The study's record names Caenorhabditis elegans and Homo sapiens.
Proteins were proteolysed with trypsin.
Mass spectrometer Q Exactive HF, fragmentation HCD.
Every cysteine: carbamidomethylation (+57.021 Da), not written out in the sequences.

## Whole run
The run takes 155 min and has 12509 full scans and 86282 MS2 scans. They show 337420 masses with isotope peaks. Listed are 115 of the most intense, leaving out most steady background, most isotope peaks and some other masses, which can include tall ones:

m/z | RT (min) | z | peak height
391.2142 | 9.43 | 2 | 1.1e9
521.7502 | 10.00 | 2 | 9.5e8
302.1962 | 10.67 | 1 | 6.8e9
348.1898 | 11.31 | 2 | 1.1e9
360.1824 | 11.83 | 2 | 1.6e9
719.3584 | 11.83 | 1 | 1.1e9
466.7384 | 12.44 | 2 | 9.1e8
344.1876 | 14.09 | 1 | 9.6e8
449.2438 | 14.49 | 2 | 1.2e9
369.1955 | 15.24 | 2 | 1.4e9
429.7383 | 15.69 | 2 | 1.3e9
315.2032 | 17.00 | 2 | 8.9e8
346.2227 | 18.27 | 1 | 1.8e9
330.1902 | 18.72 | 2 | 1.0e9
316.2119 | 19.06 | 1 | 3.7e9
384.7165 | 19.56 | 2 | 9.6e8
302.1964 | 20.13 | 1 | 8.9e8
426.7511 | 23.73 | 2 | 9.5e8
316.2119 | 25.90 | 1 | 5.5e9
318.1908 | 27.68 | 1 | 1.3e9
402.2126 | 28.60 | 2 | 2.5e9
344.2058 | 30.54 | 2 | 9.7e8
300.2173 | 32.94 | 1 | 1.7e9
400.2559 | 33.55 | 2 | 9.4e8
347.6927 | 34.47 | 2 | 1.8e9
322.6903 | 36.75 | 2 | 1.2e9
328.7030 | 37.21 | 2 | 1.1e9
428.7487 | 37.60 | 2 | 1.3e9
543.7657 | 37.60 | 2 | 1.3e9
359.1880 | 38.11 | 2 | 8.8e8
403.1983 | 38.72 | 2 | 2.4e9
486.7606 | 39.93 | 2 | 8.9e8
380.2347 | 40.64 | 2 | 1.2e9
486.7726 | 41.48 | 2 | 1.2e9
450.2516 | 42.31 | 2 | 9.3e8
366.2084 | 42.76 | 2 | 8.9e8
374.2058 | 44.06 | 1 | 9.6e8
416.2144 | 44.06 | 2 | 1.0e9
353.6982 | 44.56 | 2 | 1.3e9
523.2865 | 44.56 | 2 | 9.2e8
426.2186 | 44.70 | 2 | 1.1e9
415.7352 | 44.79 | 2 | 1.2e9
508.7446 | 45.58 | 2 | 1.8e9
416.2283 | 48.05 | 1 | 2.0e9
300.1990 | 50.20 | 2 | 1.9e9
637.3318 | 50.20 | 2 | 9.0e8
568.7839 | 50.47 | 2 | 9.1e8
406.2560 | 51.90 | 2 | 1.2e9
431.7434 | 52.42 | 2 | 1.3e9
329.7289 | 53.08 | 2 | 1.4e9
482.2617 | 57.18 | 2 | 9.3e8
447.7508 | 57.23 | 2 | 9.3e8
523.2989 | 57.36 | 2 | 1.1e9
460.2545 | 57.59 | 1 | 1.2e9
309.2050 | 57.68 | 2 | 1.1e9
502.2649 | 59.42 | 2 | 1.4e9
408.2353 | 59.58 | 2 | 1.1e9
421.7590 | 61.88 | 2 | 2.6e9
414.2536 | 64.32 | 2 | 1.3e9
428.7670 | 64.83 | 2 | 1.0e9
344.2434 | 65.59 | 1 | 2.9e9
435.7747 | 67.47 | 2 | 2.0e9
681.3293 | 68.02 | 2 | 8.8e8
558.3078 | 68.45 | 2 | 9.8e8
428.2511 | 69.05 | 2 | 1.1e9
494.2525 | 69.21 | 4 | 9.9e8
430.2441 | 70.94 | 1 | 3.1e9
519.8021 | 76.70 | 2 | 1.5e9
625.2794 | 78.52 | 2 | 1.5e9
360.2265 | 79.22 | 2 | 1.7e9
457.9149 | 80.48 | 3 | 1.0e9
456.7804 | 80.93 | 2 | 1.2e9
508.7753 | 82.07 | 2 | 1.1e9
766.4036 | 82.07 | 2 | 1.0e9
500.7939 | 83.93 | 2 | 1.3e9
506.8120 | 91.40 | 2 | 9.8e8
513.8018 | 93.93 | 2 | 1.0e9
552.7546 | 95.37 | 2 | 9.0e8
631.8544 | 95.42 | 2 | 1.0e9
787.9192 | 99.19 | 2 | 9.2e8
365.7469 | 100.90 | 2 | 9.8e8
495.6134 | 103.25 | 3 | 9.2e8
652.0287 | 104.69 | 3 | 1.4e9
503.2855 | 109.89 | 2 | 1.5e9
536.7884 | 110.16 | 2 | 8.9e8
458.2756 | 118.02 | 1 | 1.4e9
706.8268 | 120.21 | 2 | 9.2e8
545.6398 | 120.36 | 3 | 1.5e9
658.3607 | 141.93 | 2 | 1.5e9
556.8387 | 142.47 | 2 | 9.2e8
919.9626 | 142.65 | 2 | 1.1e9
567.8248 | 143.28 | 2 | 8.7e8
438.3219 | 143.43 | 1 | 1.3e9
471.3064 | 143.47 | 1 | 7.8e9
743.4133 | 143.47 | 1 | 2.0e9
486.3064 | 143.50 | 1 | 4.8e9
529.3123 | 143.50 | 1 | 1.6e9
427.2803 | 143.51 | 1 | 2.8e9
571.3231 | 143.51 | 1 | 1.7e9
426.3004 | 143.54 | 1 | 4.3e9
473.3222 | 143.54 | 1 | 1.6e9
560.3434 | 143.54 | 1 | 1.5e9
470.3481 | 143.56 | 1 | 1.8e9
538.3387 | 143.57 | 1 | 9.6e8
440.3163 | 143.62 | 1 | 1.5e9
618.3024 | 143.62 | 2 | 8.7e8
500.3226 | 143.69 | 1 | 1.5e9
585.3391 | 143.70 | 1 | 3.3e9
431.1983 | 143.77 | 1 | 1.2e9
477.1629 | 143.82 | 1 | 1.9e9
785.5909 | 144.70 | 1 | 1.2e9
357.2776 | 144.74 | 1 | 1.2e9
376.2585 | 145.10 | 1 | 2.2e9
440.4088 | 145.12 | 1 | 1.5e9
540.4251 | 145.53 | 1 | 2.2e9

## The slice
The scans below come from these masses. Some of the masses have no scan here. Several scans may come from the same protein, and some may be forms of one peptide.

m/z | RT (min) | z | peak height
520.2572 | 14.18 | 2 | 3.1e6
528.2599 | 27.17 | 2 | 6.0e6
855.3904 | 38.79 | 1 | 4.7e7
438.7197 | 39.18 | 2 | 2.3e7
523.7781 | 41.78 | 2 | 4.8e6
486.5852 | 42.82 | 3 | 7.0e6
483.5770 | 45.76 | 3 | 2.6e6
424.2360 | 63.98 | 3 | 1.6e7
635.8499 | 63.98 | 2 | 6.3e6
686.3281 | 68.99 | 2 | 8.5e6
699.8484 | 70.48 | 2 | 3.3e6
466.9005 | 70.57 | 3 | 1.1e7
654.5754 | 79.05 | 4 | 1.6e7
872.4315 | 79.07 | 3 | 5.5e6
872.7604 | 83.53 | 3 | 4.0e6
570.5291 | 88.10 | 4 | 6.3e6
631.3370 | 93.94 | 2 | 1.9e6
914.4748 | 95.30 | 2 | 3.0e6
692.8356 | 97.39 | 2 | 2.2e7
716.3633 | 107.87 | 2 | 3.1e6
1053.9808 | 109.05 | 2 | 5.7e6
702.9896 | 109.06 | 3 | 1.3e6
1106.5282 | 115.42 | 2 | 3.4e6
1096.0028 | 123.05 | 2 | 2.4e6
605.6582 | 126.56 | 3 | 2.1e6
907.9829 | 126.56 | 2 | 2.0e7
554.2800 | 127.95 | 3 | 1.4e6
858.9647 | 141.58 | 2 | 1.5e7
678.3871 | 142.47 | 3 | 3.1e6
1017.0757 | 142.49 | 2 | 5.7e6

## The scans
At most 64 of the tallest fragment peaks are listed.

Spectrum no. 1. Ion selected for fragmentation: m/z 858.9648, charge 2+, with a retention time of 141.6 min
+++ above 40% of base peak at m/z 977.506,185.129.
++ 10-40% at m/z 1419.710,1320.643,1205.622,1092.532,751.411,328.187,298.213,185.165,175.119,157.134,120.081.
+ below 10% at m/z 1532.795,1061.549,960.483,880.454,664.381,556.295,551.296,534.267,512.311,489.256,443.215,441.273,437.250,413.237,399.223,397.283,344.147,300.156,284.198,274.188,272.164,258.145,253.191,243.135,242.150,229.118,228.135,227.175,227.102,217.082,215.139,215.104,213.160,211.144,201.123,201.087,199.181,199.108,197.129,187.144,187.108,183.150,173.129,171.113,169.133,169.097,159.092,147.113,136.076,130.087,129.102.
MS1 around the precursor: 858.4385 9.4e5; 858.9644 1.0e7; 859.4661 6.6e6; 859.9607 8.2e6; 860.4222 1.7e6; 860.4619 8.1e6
Rank 1: AILVDLDPESINYVR
Confidence in the match: high
Lower-ranked matches: none
From: Tubulin beta chain (tbb-6, G5EF01)
Peak annotations:
* 977.506 = y8
* 185.129 = b2
* 298.213 = b3
* 1320.643 = y11
* 157.134 = a2
* 1092.532 = y9
* 328.187 = int LVD
* 185.165 = int LV-28
* 175.119 = y1
* 1205.622 = y10
* 751.411 = y6
* 1419.710 = y12
* 213.160 = int LV
* 136.076 = Y immonium
* 201.123 = int SI
* 551.296 = y4
* 229.118 = int DL
* 215.104 = int VD
* 489.256 = y8^2+
* 344.147 = int DLD
* 512.311 = b5
* 397.283 = b4
* 199.181 = int IL-28
* 187.108 = int VD-28
* 227.175 = int IL
* 443.215 = int VDLD
* 227.102 = int PE
* 960.483 = y8-17
* 1532.795 = y13
* 534.267 = y4-17
* 880.454 = y7
* 228.135 = int IN
* 441.273 = int ILVD
* 274.188 = y2
* 199.108 = int PE-28
* 217.082 = int ES
* 437.250 = y3
* 664.381 = y5
* 173.129 = int SI-28

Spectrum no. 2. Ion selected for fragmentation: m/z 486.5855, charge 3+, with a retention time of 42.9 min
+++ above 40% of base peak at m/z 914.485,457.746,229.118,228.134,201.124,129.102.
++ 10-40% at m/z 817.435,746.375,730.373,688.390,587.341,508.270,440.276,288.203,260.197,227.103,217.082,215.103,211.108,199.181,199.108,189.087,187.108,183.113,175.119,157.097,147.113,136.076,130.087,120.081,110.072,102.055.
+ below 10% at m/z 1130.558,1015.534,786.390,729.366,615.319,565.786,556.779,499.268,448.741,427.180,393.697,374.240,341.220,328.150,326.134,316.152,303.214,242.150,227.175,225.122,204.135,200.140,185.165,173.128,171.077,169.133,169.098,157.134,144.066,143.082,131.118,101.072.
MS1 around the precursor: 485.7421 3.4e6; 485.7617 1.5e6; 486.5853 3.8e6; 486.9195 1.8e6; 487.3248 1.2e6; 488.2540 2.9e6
Rank 1: VEVDTPETFHRK
Confidence in the match: high
Lower-ranked matches: none
From: DUF1080 domain-containing protein (pqn-52, G4SL51)
Peak annotations:
* 201.124 = a2
* 457.746 = y7^2+
* 129.102 = y1-18
* 229.118 = b2
* 914.485 = y7
* 215.103 = int VD
* 147.113 = y1
* 688.390 = y5
* 102.055 = E immonium
* 508.270 = y8^2+
* 110.072 = H immonium
* 120.081 = F immonium
* 227.103 = int PE
* 199.108 = int TP
* 189.087 = int DT-28
* 211.108 = b2-18
* 817.435 = y6
* 187.108 = int VD-28
* 217.082 = int DT
* 587.341 = y4
* 130.087 = y1-17
* 440.276 = y3
* 1130.558 = y9
* 303.214 = y2
* 556.779 = y9-18^2+
* 565.786 = y9^2+
* 448.741 = y7-18^2+
* 328.150 = int TPE
* 1015.534 = y8
* 499.268 = y8-18^2+
* 615.319 = y10^2+
* 316.152 = int VDT

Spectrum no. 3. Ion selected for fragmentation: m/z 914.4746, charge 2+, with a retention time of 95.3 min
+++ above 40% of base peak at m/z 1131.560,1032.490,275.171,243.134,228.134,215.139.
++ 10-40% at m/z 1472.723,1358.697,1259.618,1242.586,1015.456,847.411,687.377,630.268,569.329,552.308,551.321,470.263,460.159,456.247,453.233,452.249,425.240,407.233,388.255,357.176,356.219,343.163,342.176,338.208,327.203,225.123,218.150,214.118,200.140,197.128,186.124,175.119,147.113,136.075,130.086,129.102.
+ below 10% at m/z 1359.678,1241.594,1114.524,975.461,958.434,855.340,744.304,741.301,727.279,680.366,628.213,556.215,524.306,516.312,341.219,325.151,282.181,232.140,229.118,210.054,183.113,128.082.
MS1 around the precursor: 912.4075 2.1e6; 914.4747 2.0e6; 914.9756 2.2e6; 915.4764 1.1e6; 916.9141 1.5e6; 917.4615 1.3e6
Rank 1: EIINVQVGQCGNQIGAK
Confidence in the match: high
Lower-ranked matches: none
From: Tubulin beta chain (tbb-6, G5EF01)
Peak annotations:
* 1032.490 = y10
* 228.134 = int IN
* 215.139 = a2
* 243.134 = b2
* 1131.560 = y11
* 275.171 = y3
* 1259.618 = y12
* 470.263 = b4
* 1242.586 = y12-17
* 847.411 = y8
* 569.329 = b5
* 388.255 = y4
* 214.118 = int NV
* 186.124 = int NV-28
* 147.113 = y1
* 327.203 = int INV
* 338.208 = b3-18
* 342.176 = int NVQ
* 687.377 = y7
* 551.321 = b5-18
* 356.219 = b3
* 129.102 = y1-18
* 200.140 = y2-18
* 452.249 = b4-18
* 1015.456 = y10-17
* 453.233 = b4-17
* 130.086 = y1-17
* 1472.723 = y14
* 1358.697 = y13
* 460.159 = int QCGN
* 225.123 = b2-18
* 552.308 = b5-17
* 218.150 = y2
* 975.461 = y9
* 958.434 = y9-17
* 1114.524 = y11-17
* 516.312 = y5
* 680.366 = b6-17
* 341.219 = int IIN

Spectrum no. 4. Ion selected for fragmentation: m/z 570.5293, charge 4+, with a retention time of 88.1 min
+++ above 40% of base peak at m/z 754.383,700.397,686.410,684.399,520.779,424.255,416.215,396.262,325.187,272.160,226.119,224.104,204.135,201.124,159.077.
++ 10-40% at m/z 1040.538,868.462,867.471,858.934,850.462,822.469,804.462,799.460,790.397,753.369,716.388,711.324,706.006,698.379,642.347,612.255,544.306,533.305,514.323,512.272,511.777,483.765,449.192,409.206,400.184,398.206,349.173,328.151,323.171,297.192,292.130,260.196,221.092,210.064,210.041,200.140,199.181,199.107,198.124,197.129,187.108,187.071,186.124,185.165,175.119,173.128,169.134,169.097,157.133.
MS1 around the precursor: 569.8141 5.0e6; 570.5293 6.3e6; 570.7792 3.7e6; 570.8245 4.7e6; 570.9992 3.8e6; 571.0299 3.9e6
Rank 1: YGENVHYEAFGHAFIKPDGK
Confidence in the match: fairly high
Lower-ranked matches: none
From: DUF1080 domain-containing protein (pqn-52, G4SL51)
Peak annotations:
* 416.215 = y4
* 204.135 = y2
* 187.108 = y2-17
* 790.397 = y14^2+
* 221.092 = b2
* 186.124 = y2-18
* 858.934 = y15^2+
* 706.006 = y19^3+
* 398.206 = y4-18
* 804.462 = y7
* 544.306 = y5

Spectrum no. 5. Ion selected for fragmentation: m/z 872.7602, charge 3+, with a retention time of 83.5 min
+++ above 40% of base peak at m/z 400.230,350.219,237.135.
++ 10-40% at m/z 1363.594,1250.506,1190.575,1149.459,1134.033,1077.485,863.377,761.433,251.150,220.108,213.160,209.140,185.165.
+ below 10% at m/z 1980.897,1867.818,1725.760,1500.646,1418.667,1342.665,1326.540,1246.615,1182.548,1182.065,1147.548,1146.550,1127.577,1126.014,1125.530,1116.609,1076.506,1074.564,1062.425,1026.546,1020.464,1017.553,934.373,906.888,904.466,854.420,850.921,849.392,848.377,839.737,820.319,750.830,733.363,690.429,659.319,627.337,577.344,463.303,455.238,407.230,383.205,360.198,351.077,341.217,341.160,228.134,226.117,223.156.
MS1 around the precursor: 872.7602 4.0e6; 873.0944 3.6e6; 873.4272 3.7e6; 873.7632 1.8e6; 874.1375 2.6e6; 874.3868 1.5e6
Rank 1: VHLLNLNSPQHITSQN[Deamidated]CSGDPQR
Confidence in the match: medium
Lower-ranked matches: none
From: Protein Skeletor (CELE_F20D1.3, Q93535), if the peptide is right
Peak annotations:
* 400.230 = y3
* 237.135 = b2
* 350.219 = b3
* 1250.506 = y11
* 1190.575 = y21^2+
* 1149.459 = y10
* 1134.033 = y20^2+
* 1363.594 = y12
* 1077.485 = y19^2+
* 209.140 = a2
* 863.377 = y15^2+
* 251.150 = int HL
* 627.337 = b11^2+
* 223.156 = int HL-28
* 1500.646 = y13
* 934.373 = y8
* 1725.760 = y15
* 1182.065 = y21-17^2+
* 1116.609 = b10
* 1020.464 = y18^2+
* 463.303 = b4
* 577.344 = b5
* 226.117 = int PQ
* 750.830 = y13^2+
* 659.319 = y6
* 839.737 = y22^3+
* 228.134 = int LN
* 906.888 = y16^2+
* 383.205 = y3-17
* 1062.425 = y9
* 341.217 = int LLN
* 690.429 = b6

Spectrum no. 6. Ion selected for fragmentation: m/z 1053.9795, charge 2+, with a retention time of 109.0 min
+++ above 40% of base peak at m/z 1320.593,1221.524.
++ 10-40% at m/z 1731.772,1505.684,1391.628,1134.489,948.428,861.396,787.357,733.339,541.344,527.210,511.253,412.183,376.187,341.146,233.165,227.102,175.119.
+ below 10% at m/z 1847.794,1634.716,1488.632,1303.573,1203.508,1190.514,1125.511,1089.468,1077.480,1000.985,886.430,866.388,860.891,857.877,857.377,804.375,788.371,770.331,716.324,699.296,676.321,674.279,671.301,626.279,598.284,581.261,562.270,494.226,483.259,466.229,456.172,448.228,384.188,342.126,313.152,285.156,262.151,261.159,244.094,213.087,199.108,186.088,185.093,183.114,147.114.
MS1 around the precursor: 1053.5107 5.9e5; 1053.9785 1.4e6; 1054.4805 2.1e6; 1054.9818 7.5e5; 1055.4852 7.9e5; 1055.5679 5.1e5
Rank 1: LFDPENAVSGESGAGNNWSR
Confidence in the match: high
Lower-ranked matches: none
From: Tubulin beta chain (tbb-6, G5EF01)
Peak annotations:
* 1221.524 = y12
* 1320.593 = y13
* 412.183 = int PENA
* 1134.489 = y11
* 948.428 = y9
* 341.146 = int PEN
* 1391.628 = y14
* 227.102 = int PE
* 1505.684 = y15
* 861.396 = y8
* 233.165 = a2
* 175.119 = y1
* 511.253 = int PENAV
* 1731.772 = y17
* 733.339 = y6
* 787.357 = b7
* 376.187 = b3
* 262.151 = y2
* 699.296 = b6-17
* 770.331 = b7-17
* 866.388 = y17^2+
* 448.228 = y3
* 1077.480 = y10
* 261.159 = b2
* 199.108 = int PE-28
* 1203.508 = y12-18
* 213.087 = int DP
* 456.172 = int DPEN
* 857.877 = y17-17^2+
* 1634.716 = y16
* 598.284 = int PENAVS
* 804.375 = y7
* 285.156 = int NAV
* 562.270 = y4
* 886.430 = b8
* 1303.573 = b13
* 244.094 = int EN
* 676.321 = y5
* 186.088 = int NA
* 185.093 = int DP-28
* 1488.632 = y15-17
* 716.324 = b6
* 857.377 = y17-18^2+

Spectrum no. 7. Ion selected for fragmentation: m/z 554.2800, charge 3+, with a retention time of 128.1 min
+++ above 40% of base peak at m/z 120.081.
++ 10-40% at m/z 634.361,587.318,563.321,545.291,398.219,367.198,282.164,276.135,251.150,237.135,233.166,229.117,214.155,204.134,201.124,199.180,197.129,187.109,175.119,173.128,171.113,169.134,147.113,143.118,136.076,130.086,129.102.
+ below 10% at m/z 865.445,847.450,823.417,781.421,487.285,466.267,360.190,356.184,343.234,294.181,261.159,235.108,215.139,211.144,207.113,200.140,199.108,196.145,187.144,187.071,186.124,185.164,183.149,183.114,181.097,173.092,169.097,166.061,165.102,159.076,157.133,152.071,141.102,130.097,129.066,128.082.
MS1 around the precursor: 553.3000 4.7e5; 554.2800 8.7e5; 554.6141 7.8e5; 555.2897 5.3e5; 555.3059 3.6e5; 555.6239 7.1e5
Rank 1: LHFFM[Oxidation]TSFAPVYGK
Confidence in the match: high
Lower-ranked matches: none
From: Tubulin beta chain (tbb-6, G5EF01)
Peak annotations:
* 120.081 = F immonium
* 367.198 = y3
* 129.102 = y1-18
* 136.076 = Y immonium
* 147.113 = y1
* 197.129 = int PV
* 563.321 = y5
* 251.150 = b2
* 130.086 = y1-17
* 169.134 = int PV-28
* 398.219 = b3
* 204.134 = y2
* 545.291 = b4
* 282.164 = y5^2+
* 187.109 = y2-17
* 634.361 = y6
* 207.113 = int SF-28
* 781.421 = y7
* 141.102 = int AP-28
* 360.190 = int PVY
* 466.267 = y4
* 235.108 = int SF
* 169.097 = int AP
* 186.124 = y2-18

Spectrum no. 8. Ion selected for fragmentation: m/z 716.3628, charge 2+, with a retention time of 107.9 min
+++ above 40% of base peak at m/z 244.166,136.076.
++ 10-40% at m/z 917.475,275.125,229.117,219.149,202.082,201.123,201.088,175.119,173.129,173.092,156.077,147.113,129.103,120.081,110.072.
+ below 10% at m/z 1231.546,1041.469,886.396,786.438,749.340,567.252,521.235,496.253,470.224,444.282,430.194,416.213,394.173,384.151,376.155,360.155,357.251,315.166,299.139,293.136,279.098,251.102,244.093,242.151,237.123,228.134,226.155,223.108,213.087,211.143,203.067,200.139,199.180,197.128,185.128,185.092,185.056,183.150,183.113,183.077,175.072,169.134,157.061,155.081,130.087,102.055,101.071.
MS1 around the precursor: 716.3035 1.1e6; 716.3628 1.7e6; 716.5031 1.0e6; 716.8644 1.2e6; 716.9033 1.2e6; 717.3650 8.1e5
Rank 1: AESNIMQDVSLPK
Confidence in the match: high
Lower-ranked matches: none
From: Protein FAM91A1 (CELE_F33H2.2, O62219)
Peak annotations:
* 244.166 = y2
* 201.088 = b2
* 173.092 = a2
* 917.475 = y8
* 147.113 = y1
* 129.103 = y1-18
* 130.087 = y1-17
* 101.071 = Q immonium
* 102.055 = E immonium
* 430.194 = int QDVS
* 226.155 = y2-18
* 786.438 = y7
* 183.077 = b2-18
* 384.151 = b4-18
* 315.166 = int SNI
* 357.251 = y3
* 444.282 = y4

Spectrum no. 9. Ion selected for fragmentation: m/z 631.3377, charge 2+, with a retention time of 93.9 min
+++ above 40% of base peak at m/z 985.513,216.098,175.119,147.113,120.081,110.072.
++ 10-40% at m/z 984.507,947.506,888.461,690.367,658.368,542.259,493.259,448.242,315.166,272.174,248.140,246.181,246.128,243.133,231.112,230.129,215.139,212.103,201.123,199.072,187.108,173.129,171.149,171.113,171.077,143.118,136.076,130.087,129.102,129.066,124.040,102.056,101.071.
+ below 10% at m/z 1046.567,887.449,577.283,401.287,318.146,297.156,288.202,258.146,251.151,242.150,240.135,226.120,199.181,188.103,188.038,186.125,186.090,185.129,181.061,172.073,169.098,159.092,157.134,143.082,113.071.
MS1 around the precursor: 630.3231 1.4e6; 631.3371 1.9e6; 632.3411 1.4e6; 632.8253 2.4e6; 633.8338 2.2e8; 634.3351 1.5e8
Rank 1: TNVGSILESDVK
Confidence in the match: high
Lower-ranked matches: none
From: Protein FAM91A1 (CELE_F33H2.2, O62219)
Peak annotations:
* 216.098 = b2
* 147.113 = y1
* 129.102 = y1-18
* 947.506 = y9
* 130.087 = y1-17
* 102.056 = E immonium
* 690.367 = y6
* 246.181 = y2
* 315.166 = b3
* 199.072 = b2-17
* 448.242 = y4
* 258.146 = int GSI
* 1046.567 = y10
* 188.103 = a2
* 577.283 = y5
* 240.135 = int GSI-18
* 297.156 = b3-18

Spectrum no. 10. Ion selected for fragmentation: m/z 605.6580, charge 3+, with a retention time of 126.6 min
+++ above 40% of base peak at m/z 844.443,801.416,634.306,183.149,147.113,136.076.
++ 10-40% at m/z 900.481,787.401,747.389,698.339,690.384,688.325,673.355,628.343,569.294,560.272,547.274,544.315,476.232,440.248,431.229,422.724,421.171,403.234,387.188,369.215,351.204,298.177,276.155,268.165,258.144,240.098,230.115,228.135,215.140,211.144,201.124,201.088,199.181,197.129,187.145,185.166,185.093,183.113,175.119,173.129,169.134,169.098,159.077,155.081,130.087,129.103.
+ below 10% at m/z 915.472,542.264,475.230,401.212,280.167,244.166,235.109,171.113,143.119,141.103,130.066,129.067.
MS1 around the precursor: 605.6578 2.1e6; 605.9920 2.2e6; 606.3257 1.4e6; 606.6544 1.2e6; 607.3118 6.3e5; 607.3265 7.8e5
Rank 1: IPGLYEQVAPLSAAEEK
Confidence in the match: high
Lower-ranked matches: none
From: Peptidase M20 dimerisation domain-containing protein (pes-9, O18000)
Peak annotations:
* 844.443 = y8
* 801.416 = b7
* 634.306 = y6
* 183.149 = a2
* 147.113 = y1
* 136.076 = Y immonium
* 129.103 = y1-18
* 211.144 = b2
* 201.124 = int LS
* 673.355 = b6
* 476.232 = y4
* 747.389 = y7
* 688.325 = int PGLYEQ
* 544.315 = b5
* 173.129 = int LS-28
* 422.724 = y8^2+
* 268.165 = b3
* 900.481 = b8
* 276.155 = y2
* 258.144 = y2-18
* 130.087 = y1-17
* 183.113 = int LS-18
* 201.088 = int AE
* 431.229 = int PGLY
* 560.272 = int PGLYE
* 569.294 = int PLSAAE
* 547.274 = y5
* 387.188 = y3-18
* 169.098 = int AP
* 298.177 = int PLS
* 155.081 = int PG
* 159.077 = int SA
* 440.248 = int PLSAA
* 230.115 = int SAA
* 228.135 = int QV
* 369.215 = int APLS
* 421.171 = int YEQ
* 141.103 = int AP-28
* 280.167 = int PLS-18
* 171.113 = int GL
* 915.472 = y9
* 130.066 = y2-17^2+
* 143.119 = int GL-28

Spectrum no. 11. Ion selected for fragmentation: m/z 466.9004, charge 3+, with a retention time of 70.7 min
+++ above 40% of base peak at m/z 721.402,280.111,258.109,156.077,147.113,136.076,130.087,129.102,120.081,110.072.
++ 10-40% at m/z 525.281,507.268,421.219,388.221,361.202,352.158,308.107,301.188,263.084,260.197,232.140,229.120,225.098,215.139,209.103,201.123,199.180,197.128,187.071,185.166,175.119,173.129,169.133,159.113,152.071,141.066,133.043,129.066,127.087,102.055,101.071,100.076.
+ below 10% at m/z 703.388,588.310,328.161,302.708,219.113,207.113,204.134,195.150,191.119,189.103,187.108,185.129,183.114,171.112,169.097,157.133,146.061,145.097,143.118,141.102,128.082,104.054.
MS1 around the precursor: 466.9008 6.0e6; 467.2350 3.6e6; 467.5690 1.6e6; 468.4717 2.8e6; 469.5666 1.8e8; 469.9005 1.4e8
Rank 1: CFAGEIPVHSPGK
Confidence in the match: high
Lower-ranked matches: none
From: Protein Skeletor (CELE_F20D1.3, Q93535)
Peak annotations:
* 120.081 = F immonium
* 280.111 = a2
* 110.072 = H immonium
* 129.102 = y1-18
* 147.113 = y1
* 721.402 = y7
* 258.109 = int AGE
* 130.087 = y1-17
* 133.043 = a1
* 421.219 = int PVHS
* 301.188 = y3
* 102.055 = E immonium
* 388.221 = y4
* 361.202 = y7^2+
* 525.281 = y5
* 308.107 = b2
* 507.268 = y5-18
* 703.388 = y7-18
* 187.108 = y2-17
* 204.134 = y2

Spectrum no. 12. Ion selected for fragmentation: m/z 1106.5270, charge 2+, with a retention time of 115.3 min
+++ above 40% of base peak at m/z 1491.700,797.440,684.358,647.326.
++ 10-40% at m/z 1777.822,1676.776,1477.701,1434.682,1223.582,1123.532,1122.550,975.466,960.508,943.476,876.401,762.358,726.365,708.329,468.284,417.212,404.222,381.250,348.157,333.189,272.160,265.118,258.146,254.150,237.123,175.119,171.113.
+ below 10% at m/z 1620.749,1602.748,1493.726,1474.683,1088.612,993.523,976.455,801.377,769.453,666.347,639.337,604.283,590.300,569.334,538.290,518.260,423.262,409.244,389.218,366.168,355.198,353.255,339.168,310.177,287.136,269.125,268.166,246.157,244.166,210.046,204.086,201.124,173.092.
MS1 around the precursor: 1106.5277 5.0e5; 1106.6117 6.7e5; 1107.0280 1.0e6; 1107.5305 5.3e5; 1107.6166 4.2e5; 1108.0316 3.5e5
Rank 1: no confident match

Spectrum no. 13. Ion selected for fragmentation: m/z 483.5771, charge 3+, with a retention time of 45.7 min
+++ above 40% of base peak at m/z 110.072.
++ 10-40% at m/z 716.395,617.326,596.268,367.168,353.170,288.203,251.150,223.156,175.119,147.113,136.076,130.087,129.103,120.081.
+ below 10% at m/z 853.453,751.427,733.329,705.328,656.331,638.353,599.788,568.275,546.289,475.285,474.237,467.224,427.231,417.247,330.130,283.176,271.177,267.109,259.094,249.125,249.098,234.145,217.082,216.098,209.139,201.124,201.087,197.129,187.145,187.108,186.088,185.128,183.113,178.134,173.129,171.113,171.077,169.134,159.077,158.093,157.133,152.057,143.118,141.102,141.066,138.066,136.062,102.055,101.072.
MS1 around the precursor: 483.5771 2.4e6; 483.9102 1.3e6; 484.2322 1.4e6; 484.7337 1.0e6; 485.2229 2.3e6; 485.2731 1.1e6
Rank 1: HLSEEHVAEELR
Confidence in the match: high
Lower-ranked matches: none
From: SWI/SNF chromatin remodeling complex subunit swsn-7 (swsn-7, Q09441)
Peak annotations:
* 110.072 = H immonium
* 617.326 = y5
* 367.168 = b6^2+
* 251.150 = b2
* 596.268 = b5
* 175.119 = y1
* 716.395 = y6
* 288.203 = y2
* 223.156 = a2
* 158.093 = y1-17
* 102.055 = E immonium
* 173.129 = int LS-28
* 546.289 = y4
* 267.109 = int EH
* 467.224 = b4
* 183.113 = int LS-18
* 217.082 = int SE
* 201.124 = int LS
* 568.275 = a5
* 599.788 = y10^2+
* 427.231 = y7^2+
* 249.098 = int EH-18
* 417.247 = y3
* 271.177 = y2-17
* 143.118 = int VA-28
* 259.094 = int EE
* 733.329 = b6
* 853.453 = y7
* 171.113 = int VA
* 330.130 = int AEE
* 201.087 = int AE
* 656.331 = y11^2+
* 705.328 = a6

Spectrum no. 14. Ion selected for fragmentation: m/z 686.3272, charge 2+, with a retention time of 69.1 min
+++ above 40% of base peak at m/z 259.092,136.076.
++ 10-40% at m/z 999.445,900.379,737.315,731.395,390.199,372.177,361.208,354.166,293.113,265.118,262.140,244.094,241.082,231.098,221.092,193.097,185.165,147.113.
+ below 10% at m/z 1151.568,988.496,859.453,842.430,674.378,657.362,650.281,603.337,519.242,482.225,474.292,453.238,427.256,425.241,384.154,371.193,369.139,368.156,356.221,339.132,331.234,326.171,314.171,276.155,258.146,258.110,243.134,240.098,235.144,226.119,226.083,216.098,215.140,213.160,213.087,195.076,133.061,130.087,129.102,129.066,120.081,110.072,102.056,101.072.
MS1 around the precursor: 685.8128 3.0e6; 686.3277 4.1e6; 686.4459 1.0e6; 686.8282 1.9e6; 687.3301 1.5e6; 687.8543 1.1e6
Rank 1: GYYEQGAEIVDK
Confidence in the match: high
Lower-ranked matches: none
From: Tubulin beta chain (tbb-6, G5EF01)
Peak annotations:
* 136.076 = Y immonium
* 193.097 = a2
* 147.113 = y1
* 731.395 = y7
* 262.140 = y2
* 361.208 = y3
* 221.092 = b2
* 129.102 = y1-18
* 842.430 = y8-17
* 258.110 = int GAE
* 988.496 = y9
* 474.292 = y4
* 130.087 = y1-17
* 859.453 = y8
* 102.056 = E immonium
* 384.154 = b3
* 371.193 = int GAEI
* 101.072 = Q immonium
* 1151.568 = y10
* 240.098 = int GAE-18
* 603.337 = y5
* 314.171 = int AEI
* 674.378 = y6
Apparently also in the isolation window: EEIVYSMENEK (2+), giving b2 259.092, y2 276.155, b3 372.177, y3 390.199, y4 519.242, y5 650.281, y6 737.315, y7 900.379, y8 999.445

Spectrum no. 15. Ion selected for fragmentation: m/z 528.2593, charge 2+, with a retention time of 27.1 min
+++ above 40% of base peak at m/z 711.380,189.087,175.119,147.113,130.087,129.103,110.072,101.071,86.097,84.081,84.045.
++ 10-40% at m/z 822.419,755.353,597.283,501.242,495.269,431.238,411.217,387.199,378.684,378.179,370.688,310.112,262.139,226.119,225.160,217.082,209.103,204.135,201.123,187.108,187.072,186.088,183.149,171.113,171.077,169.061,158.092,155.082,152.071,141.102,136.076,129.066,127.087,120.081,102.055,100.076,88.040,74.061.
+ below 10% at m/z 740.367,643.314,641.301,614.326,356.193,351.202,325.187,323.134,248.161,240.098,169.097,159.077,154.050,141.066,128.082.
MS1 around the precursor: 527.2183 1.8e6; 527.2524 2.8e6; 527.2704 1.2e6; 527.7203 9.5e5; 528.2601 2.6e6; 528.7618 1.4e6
Rank 1: SEQPINPDR
Confidence in the match: high
Lower-ranked matches: none
From: Domain of unknown function DB domain-containing protein (CELE_F53F8.4, O62261)
Peak annotations:
* 711.380 = y6
* 86.097 = L/I immonium
* 101.071 = Q immonium
* 175.119 = y1
* 189.087 = a2
* 84.045 = E-18 immonium
* 217.082 = b2
* 411.217 = y7-18^2+
* 387.199 = y3
* 102.055 = E immonium
* 501.242 = y4
* 88.040 = D immonium
* 158.092 = y1-17
* 614.326 = y5
* 325.187 = int PIN
* 356.193 = y6^2+

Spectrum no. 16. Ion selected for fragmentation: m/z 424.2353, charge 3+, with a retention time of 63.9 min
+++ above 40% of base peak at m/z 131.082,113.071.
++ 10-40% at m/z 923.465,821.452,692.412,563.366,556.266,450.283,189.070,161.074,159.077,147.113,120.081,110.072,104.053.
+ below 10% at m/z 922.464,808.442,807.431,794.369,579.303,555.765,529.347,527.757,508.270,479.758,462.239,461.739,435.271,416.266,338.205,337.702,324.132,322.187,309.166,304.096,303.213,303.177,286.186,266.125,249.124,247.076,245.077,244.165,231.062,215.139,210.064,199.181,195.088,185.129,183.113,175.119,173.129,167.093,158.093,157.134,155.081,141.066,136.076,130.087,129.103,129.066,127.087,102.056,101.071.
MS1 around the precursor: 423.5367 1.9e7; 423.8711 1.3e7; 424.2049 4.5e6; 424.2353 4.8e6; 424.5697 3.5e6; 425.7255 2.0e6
Rank 1: IAAGHEYLLAGR
Confidence in the match: high
Lower-ranked matches: none
From: Putative metalloproteinase inhibitor tag-225 (tag-225, Q21265)
Peak annotations:
* 692.412 = y6
* 110.072 = H immonium
* 821.452 = y7
* 175.119 = y1
* 157.134 = a2
* 529.347 = y5
* 416.266 = y4
* 479.758 = y8^2+
* 136.076 = Y immonium
* 102.056 = E immonium
* 303.177 = y3
* 508.270 = y9^2+
* 579.303 = y11^2+
* 185.129 = b2
* 158.093 = y1-17
Apparently also in the isolation window: SAGMDDELFRK (3+), giving y1 147.113, b2 159.077, y2 303.213, y3 450.283, y4 563.366, y6 807.431, y7 922.464

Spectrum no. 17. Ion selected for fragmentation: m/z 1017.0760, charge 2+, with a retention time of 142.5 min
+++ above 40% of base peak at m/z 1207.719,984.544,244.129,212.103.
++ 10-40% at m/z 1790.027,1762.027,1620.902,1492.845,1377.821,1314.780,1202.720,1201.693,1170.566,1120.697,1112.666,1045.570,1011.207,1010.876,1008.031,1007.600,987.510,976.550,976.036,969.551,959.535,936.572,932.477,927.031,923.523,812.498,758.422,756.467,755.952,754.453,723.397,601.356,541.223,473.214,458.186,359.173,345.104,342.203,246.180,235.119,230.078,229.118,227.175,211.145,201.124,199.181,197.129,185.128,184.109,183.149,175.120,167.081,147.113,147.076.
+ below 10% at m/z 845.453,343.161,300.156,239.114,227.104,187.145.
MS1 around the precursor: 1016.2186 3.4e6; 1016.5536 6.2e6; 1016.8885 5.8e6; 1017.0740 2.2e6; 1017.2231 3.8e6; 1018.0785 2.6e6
Rank 1: IDLAQDGLSIANVRPLIPQ
Confidence in the match: high
Lower-ranked matches: none
From: Protein Skeletor (CELE_F20D1.3, Q93535)
Peak annotations:
* 244.129 = y2
* 1207.719 = y11
* 1007.600 = y9
* 1762.027 = a17
* 229.118 = b2
* 1377.821 = y13
* 342.203 = b3
* 1120.697 = y10
* 1492.845 = y14
* 936.572 = y8
* 147.076 = y1
* 201.124 = a2
* 1790.027 = b17
* 1620.902 = y15
* 227.104 = y2-17
* 300.156 = int DLA

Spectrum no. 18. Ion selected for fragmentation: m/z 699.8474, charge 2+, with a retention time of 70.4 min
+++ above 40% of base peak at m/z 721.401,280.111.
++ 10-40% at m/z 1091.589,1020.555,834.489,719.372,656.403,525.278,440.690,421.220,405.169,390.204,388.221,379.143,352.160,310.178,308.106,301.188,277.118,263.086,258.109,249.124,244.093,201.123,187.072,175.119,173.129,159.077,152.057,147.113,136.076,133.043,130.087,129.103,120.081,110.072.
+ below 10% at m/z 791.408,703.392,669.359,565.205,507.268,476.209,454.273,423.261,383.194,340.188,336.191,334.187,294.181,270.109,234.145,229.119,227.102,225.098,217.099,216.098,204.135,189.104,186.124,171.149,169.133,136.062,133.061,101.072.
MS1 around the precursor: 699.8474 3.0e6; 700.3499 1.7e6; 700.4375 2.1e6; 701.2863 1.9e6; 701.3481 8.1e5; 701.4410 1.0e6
Same neutral mass as scan 11, in a different charge state and at about the same time. The peaks in common include that scan's b2, y1, y2, y3, y4, y5 and y7.
Rank 1: CFAGEIPVHSPGK
Confidence in the match: high
Lower-ranked matches: none
From: Protein Skeletor (CELE_F20D1.3, Q93535)
Peak annotations:
* 280.111 = a2
* 721.401 = y7
* 308.106 = b2
* 147.113 = y1
* 379.143 = b3
* 129.103 = y1-18
* 187.072 = int GE
* 301.188 = y3
* 110.072 = H immonium
* 120.081 = F immonium
* 1091.589 = y11
* 525.278 = y5
* 133.043 = a1
* 388.221 = y4
* 421.220 = int PVHS
* 130.087 = y1-17
* 1020.555 = y10
* 159.077 = int GE-28
* 258.109 = int AGE
* 834.489 = y8
* 565.205 = b5
* 204.135 = y2
* 703.392 = y7-18
* 507.268 = y5-18
* 225.098 = int HS
* 334.187 = int PVH
* 340.188 = int EIP
* 186.124 = y2-18

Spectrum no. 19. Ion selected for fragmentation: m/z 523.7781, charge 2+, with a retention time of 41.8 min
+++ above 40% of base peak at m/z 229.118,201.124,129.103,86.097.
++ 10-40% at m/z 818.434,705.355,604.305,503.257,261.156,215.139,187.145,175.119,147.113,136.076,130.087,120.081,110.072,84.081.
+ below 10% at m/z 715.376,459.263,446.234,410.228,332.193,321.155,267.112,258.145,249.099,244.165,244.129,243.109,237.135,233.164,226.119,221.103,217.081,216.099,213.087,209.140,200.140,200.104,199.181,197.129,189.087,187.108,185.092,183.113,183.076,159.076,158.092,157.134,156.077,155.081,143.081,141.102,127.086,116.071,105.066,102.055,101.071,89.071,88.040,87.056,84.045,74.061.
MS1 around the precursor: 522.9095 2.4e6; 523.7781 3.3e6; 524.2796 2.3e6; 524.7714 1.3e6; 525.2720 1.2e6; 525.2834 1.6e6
Rank 1: DLITTGGGANK
Confidence in the match: high
Lower-ranked matches: none
From: Ras association domain-containing protein 1 homolog (rsf-1, Q22744)
Peak annotations:
* 86.097 = L/I immonium
* 201.124 = a2
* 229.118 = b2
* 129.103 = y1-18
* 705.355 = y8
* 147.113 = y1
* 261.156 = y2
* 84.081 = K-17 immonium
* 130.087 = y1-17
* 604.305 = y7
* 503.257 = y6
* 818.434 = y9
* 187.145 = int IT-28
* 215.139 = int IT
* 87.056 = N immonium
* 74.061 = T immonium
* 197.129 = int IT-18
* 244.129 = y2-17
* 159.076 = int TG
* 332.193 = y3
* 446.234 = y5
* 88.040 = a1
* 216.099 = int TGG
* 243.109 = int GAN

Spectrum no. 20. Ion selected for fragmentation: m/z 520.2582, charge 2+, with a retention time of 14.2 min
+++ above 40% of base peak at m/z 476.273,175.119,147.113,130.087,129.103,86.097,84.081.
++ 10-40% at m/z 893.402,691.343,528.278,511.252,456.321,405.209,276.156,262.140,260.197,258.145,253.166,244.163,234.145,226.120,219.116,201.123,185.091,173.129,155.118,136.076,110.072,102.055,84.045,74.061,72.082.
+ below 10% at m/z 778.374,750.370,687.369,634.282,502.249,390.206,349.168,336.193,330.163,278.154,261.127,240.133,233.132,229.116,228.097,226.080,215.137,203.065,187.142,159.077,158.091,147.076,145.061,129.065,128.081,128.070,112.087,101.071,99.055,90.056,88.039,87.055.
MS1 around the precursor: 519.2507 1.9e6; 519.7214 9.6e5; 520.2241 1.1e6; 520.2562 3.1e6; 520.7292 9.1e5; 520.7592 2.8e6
Rank 1: LREEYSDK
Confidence in the match: medium
Lower-ranked matches: none
From: Tubulin beta chain (tbb-6, G5EF01), if the peptide is right
Peak annotations:
* 147.113 = y1
* 129.103 = y1-18
* 130.087 = y1-17
* 84.081 = K-17 immonium
* 86.097 = L/I immonium
* 893.402 = b7
* 262.140 = y2
* 136.076 = Y immonium
* 528.278 = b4
* 84.045 = E-18 immonium
* 691.343 = b5
* 511.252 = precursor-18^2+
* 253.166 = b2-17
* 102.055 = E immonium
* 778.374 = b6
* 349.168 = y3
* 88.039 = D immonium
* 112.087 = R-17 immonium

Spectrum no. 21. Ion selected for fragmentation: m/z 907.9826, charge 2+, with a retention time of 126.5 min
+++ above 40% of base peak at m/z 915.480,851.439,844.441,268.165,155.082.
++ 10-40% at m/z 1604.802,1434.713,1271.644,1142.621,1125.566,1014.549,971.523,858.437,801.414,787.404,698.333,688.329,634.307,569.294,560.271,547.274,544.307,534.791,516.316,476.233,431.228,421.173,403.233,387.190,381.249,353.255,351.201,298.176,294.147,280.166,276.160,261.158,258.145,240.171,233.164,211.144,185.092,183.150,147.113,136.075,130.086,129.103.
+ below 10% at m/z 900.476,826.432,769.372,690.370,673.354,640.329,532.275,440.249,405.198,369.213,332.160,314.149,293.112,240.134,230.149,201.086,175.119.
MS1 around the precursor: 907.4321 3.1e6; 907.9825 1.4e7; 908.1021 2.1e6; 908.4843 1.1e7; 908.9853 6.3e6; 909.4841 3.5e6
The same neutral mass as scan 10, in a different charge state and at about the same time. Shared peaks include that scan's b8, y1, y2, y4, y5, y6, y8 and y9.
Rank 1: IPGLYEQVAPLSAAEEK
Confidence in the match: high
Lower-ranked matches: none
From: Peptidase M20 dimerisation domain-containing protein (pes-9, O18000)
Peak annotations:
* 844.441 = y8
* 268.165 = b3
* 915.480 = y9
* 851.439 = y16^2+
* 155.082 = int PG
* 353.255 = a4
* 1014.549 = y10
* 129.103 = y1-18
* 1271.644 = y12
* 183.150 = a2
* 431.228 = int PGLY
* 560.271 = int PGLYE
* 634.307 = y6
* 971.523 = b9
* 1434.713 = y13
* 688.329 = int PGLYEQ
* 258.145 = y2-18
* 476.233 = y4
* 147.113 = y1
* 211.144 = b2
* 1142.621 = y11
* 276.160 = y2
* 381.249 = b4
* 547.274 = y5
* 240.171 = a3
* 136.075 = Y immonium
* 387.190 = y3-18
* 280.166 = int PLS-18
* 130.086 = y1-17
* 801.414 = b7
* 1604.802 = y15
* 516.316 = a5
* 421.173 = int YEQ
* 298.176 = int PLS
* 1125.566 = y11-17
* 569.294 = int PLSAAE
* 544.307 = b5
* 900.476 = b8
* 405.198 = y3
* 293.112 = int YE
* 673.354 = b6
* 440.249 = int PLSAA
* 369.213 = int APLS
* 201.086 = int AE
* 826.432 = y8-18

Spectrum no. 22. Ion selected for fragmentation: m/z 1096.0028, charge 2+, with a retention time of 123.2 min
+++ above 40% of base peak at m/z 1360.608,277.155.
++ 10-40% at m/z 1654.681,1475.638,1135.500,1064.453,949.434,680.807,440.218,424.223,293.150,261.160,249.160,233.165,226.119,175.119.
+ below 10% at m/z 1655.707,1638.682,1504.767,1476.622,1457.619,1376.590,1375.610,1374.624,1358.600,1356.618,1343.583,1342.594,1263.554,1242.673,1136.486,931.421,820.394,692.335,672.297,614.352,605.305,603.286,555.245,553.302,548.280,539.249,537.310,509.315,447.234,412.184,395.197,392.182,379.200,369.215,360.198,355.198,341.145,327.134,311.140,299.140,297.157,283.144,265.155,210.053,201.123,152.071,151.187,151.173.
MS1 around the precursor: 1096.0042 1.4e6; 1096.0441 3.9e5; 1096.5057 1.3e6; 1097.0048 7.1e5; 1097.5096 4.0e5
Rank 1: no peptide assigned

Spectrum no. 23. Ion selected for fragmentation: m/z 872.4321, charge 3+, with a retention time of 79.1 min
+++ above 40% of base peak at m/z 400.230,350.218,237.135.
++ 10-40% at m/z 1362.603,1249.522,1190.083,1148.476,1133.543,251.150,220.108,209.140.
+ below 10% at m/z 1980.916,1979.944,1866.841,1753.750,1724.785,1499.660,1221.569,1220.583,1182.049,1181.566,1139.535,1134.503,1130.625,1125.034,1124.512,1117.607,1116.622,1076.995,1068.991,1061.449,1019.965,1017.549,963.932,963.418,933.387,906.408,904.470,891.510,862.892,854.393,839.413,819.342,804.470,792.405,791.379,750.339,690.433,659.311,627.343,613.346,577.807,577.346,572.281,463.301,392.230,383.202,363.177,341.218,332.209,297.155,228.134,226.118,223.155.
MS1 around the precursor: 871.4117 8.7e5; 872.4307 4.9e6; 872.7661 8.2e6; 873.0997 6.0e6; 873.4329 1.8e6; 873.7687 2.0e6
Rank 1: VHLLNLNSPQHITSQNCSGDPQR
Confidence in the match: high
Lower-ranked matches: none
From: Protein Skeletor (CELE_F20D1.3, Q93535)
Peak annotations:
* 400.230 = y3
* 237.135 = b2
* 350.218 = b3
* 1249.522 = y11
* 1190.083 = y21^2+
* 209.140 = a2
* 1362.603 = y12
* 1148.476 = y10
* 1133.543 = y20^2+
* 251.150 = int HL
* 1076.995 = y19^2+
* 862.892 = y15^2+
* 223.155 = int HL-28
* 933.387 = y8
* 1116.622 = b10
* 750.339 = y13^2+
* 1499.660 = y13
* 1724.785 = y15
* 463.301 = b4
* 1181.566 = y21-17^2+
* 627.343 = b11^2+
* 819.342 = y7
* 690.433 = b6
* 226.118 = int PQ
* 341.218 = int LLN
* 383.202 = y3-17
* 906.408 = y16^2+
* 577.346 = b5
* 963.418 = y17^2+
* 1125.034 = y20-17^2+
* 1061.449 = y9
* 228.134 = int LN
* 839.413 = y22^3+
* 659.311 = y6
* 891.510 = b8
* 1019.965 = y18^2+
* 572.281 = y5
* 854.393 = y15-17^2+
* 332.209 = b3-18
* 363.177 = int PQH
* 1124.512 = y20-18^2+
* 804.470 = b7

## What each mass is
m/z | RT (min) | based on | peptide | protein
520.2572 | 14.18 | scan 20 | LREEYSDK (uncertain) | tbb-6, if the peptide is right
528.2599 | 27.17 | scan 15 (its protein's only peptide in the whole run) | SEQPINPDR | Domain of unknown function DB domain-containing protein (O62261) (rests on one peptide)
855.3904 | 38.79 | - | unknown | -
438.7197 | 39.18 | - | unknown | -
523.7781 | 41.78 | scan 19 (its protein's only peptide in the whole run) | DLITTGGGANK | rsf-1 (rests on one peptide)
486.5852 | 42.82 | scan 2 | VEVDTPETFHRK | pqn-52
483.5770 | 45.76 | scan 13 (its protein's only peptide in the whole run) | HLSEEHVAEELR | swsn-7 (rests on one peptide)
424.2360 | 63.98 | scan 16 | IAAGHEYLLAGR | tag-225
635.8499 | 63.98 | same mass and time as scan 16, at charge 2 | IAAGHEYLLAGR | tag-225
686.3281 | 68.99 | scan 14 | GYYEQGAEIVDK | tbb-6
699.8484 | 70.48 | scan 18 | CFAGEIPVHSPGK | Protein Skeletor (Q93535)
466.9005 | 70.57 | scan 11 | CFAGEIPVHSPGK | Protein Skeletor (Q93535)
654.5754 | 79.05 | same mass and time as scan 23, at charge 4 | VHLLNLNSPQHITSQNCSGDPQR | Protein Skeletor (Q93535)
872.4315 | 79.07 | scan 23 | VHLLNLNSPQHITSQNCSGDPQR | Protein Skeletor (Q93535)
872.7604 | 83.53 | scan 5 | VHLLNLNSPQHITSQN[Deamidated]CSGDPQR (uncertain) | Protein Skeletor (Q93535), if the peptide is right
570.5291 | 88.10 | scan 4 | YGENVHYEAFGHAFIKPDGK | pqn-52
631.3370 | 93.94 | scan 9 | TNVGSILESDVK | Protein FAM91A1 (O62219)
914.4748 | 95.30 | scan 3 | EIINVQVGQCGNQIGAK | tbb-6
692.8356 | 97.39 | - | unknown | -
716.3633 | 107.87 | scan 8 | AESNIMQDVSLPK | Protein FAM91A1 (O62219)
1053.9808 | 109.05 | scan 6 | LFDPENAVSGESGAGNNWSR | tbb-6
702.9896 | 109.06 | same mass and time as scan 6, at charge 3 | LFDPENAVSGESGAGNNWSR | tbb-6
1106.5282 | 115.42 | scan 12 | unknown | -
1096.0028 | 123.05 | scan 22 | unknown | -
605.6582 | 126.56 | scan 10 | IPGLYEQVAPLSAAEEK | pes-9
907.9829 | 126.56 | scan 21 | IPGLYEQVAPLSAAEEK | pes-9
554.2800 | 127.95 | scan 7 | LHFFM[Oxidation]TSFAPVYGK | tbb-6
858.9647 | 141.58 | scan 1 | AILVDLDPESINYVR | tbb-6
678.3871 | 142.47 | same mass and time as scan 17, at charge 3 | IDLAQDGLSIANVRPLIPQ | Protein Skeletor (Q93535)
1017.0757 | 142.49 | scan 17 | IDLAQDGLSIANVRPLIPQ | Protein Skeletor (Q93535)

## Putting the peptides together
- Scans 1, 3, 6, 7 and 14: 5 peptides of Tubulin beta chain (tbb-6, G5EF01). These scans cover residues 3-19, 63-77, 84-115 and 262-275 of its 426 residues. Scan 20 may belong here too.
- Scans 2 and 4: 2 peptides of DUF1080 domain-containing protein (pqn-52, G4SL51). These scans cover residues 99-118 and 207-218 of its 544 residues.
- Scans 8 and 9: 2 peptides of Protein FAM91A1 (CELE_F33H2.2, O62219). These scans cover residues 171-182 and 688-700 of its 816 residues.
- Scans 11, 17, 18 and 23: 3 peptides of Protein Skeletor (CELE_F20D1.3, Q93535). These scans cover residues 76-88, 125-143 and 225-247 of its 463 residues. Scan 5 may belong here too.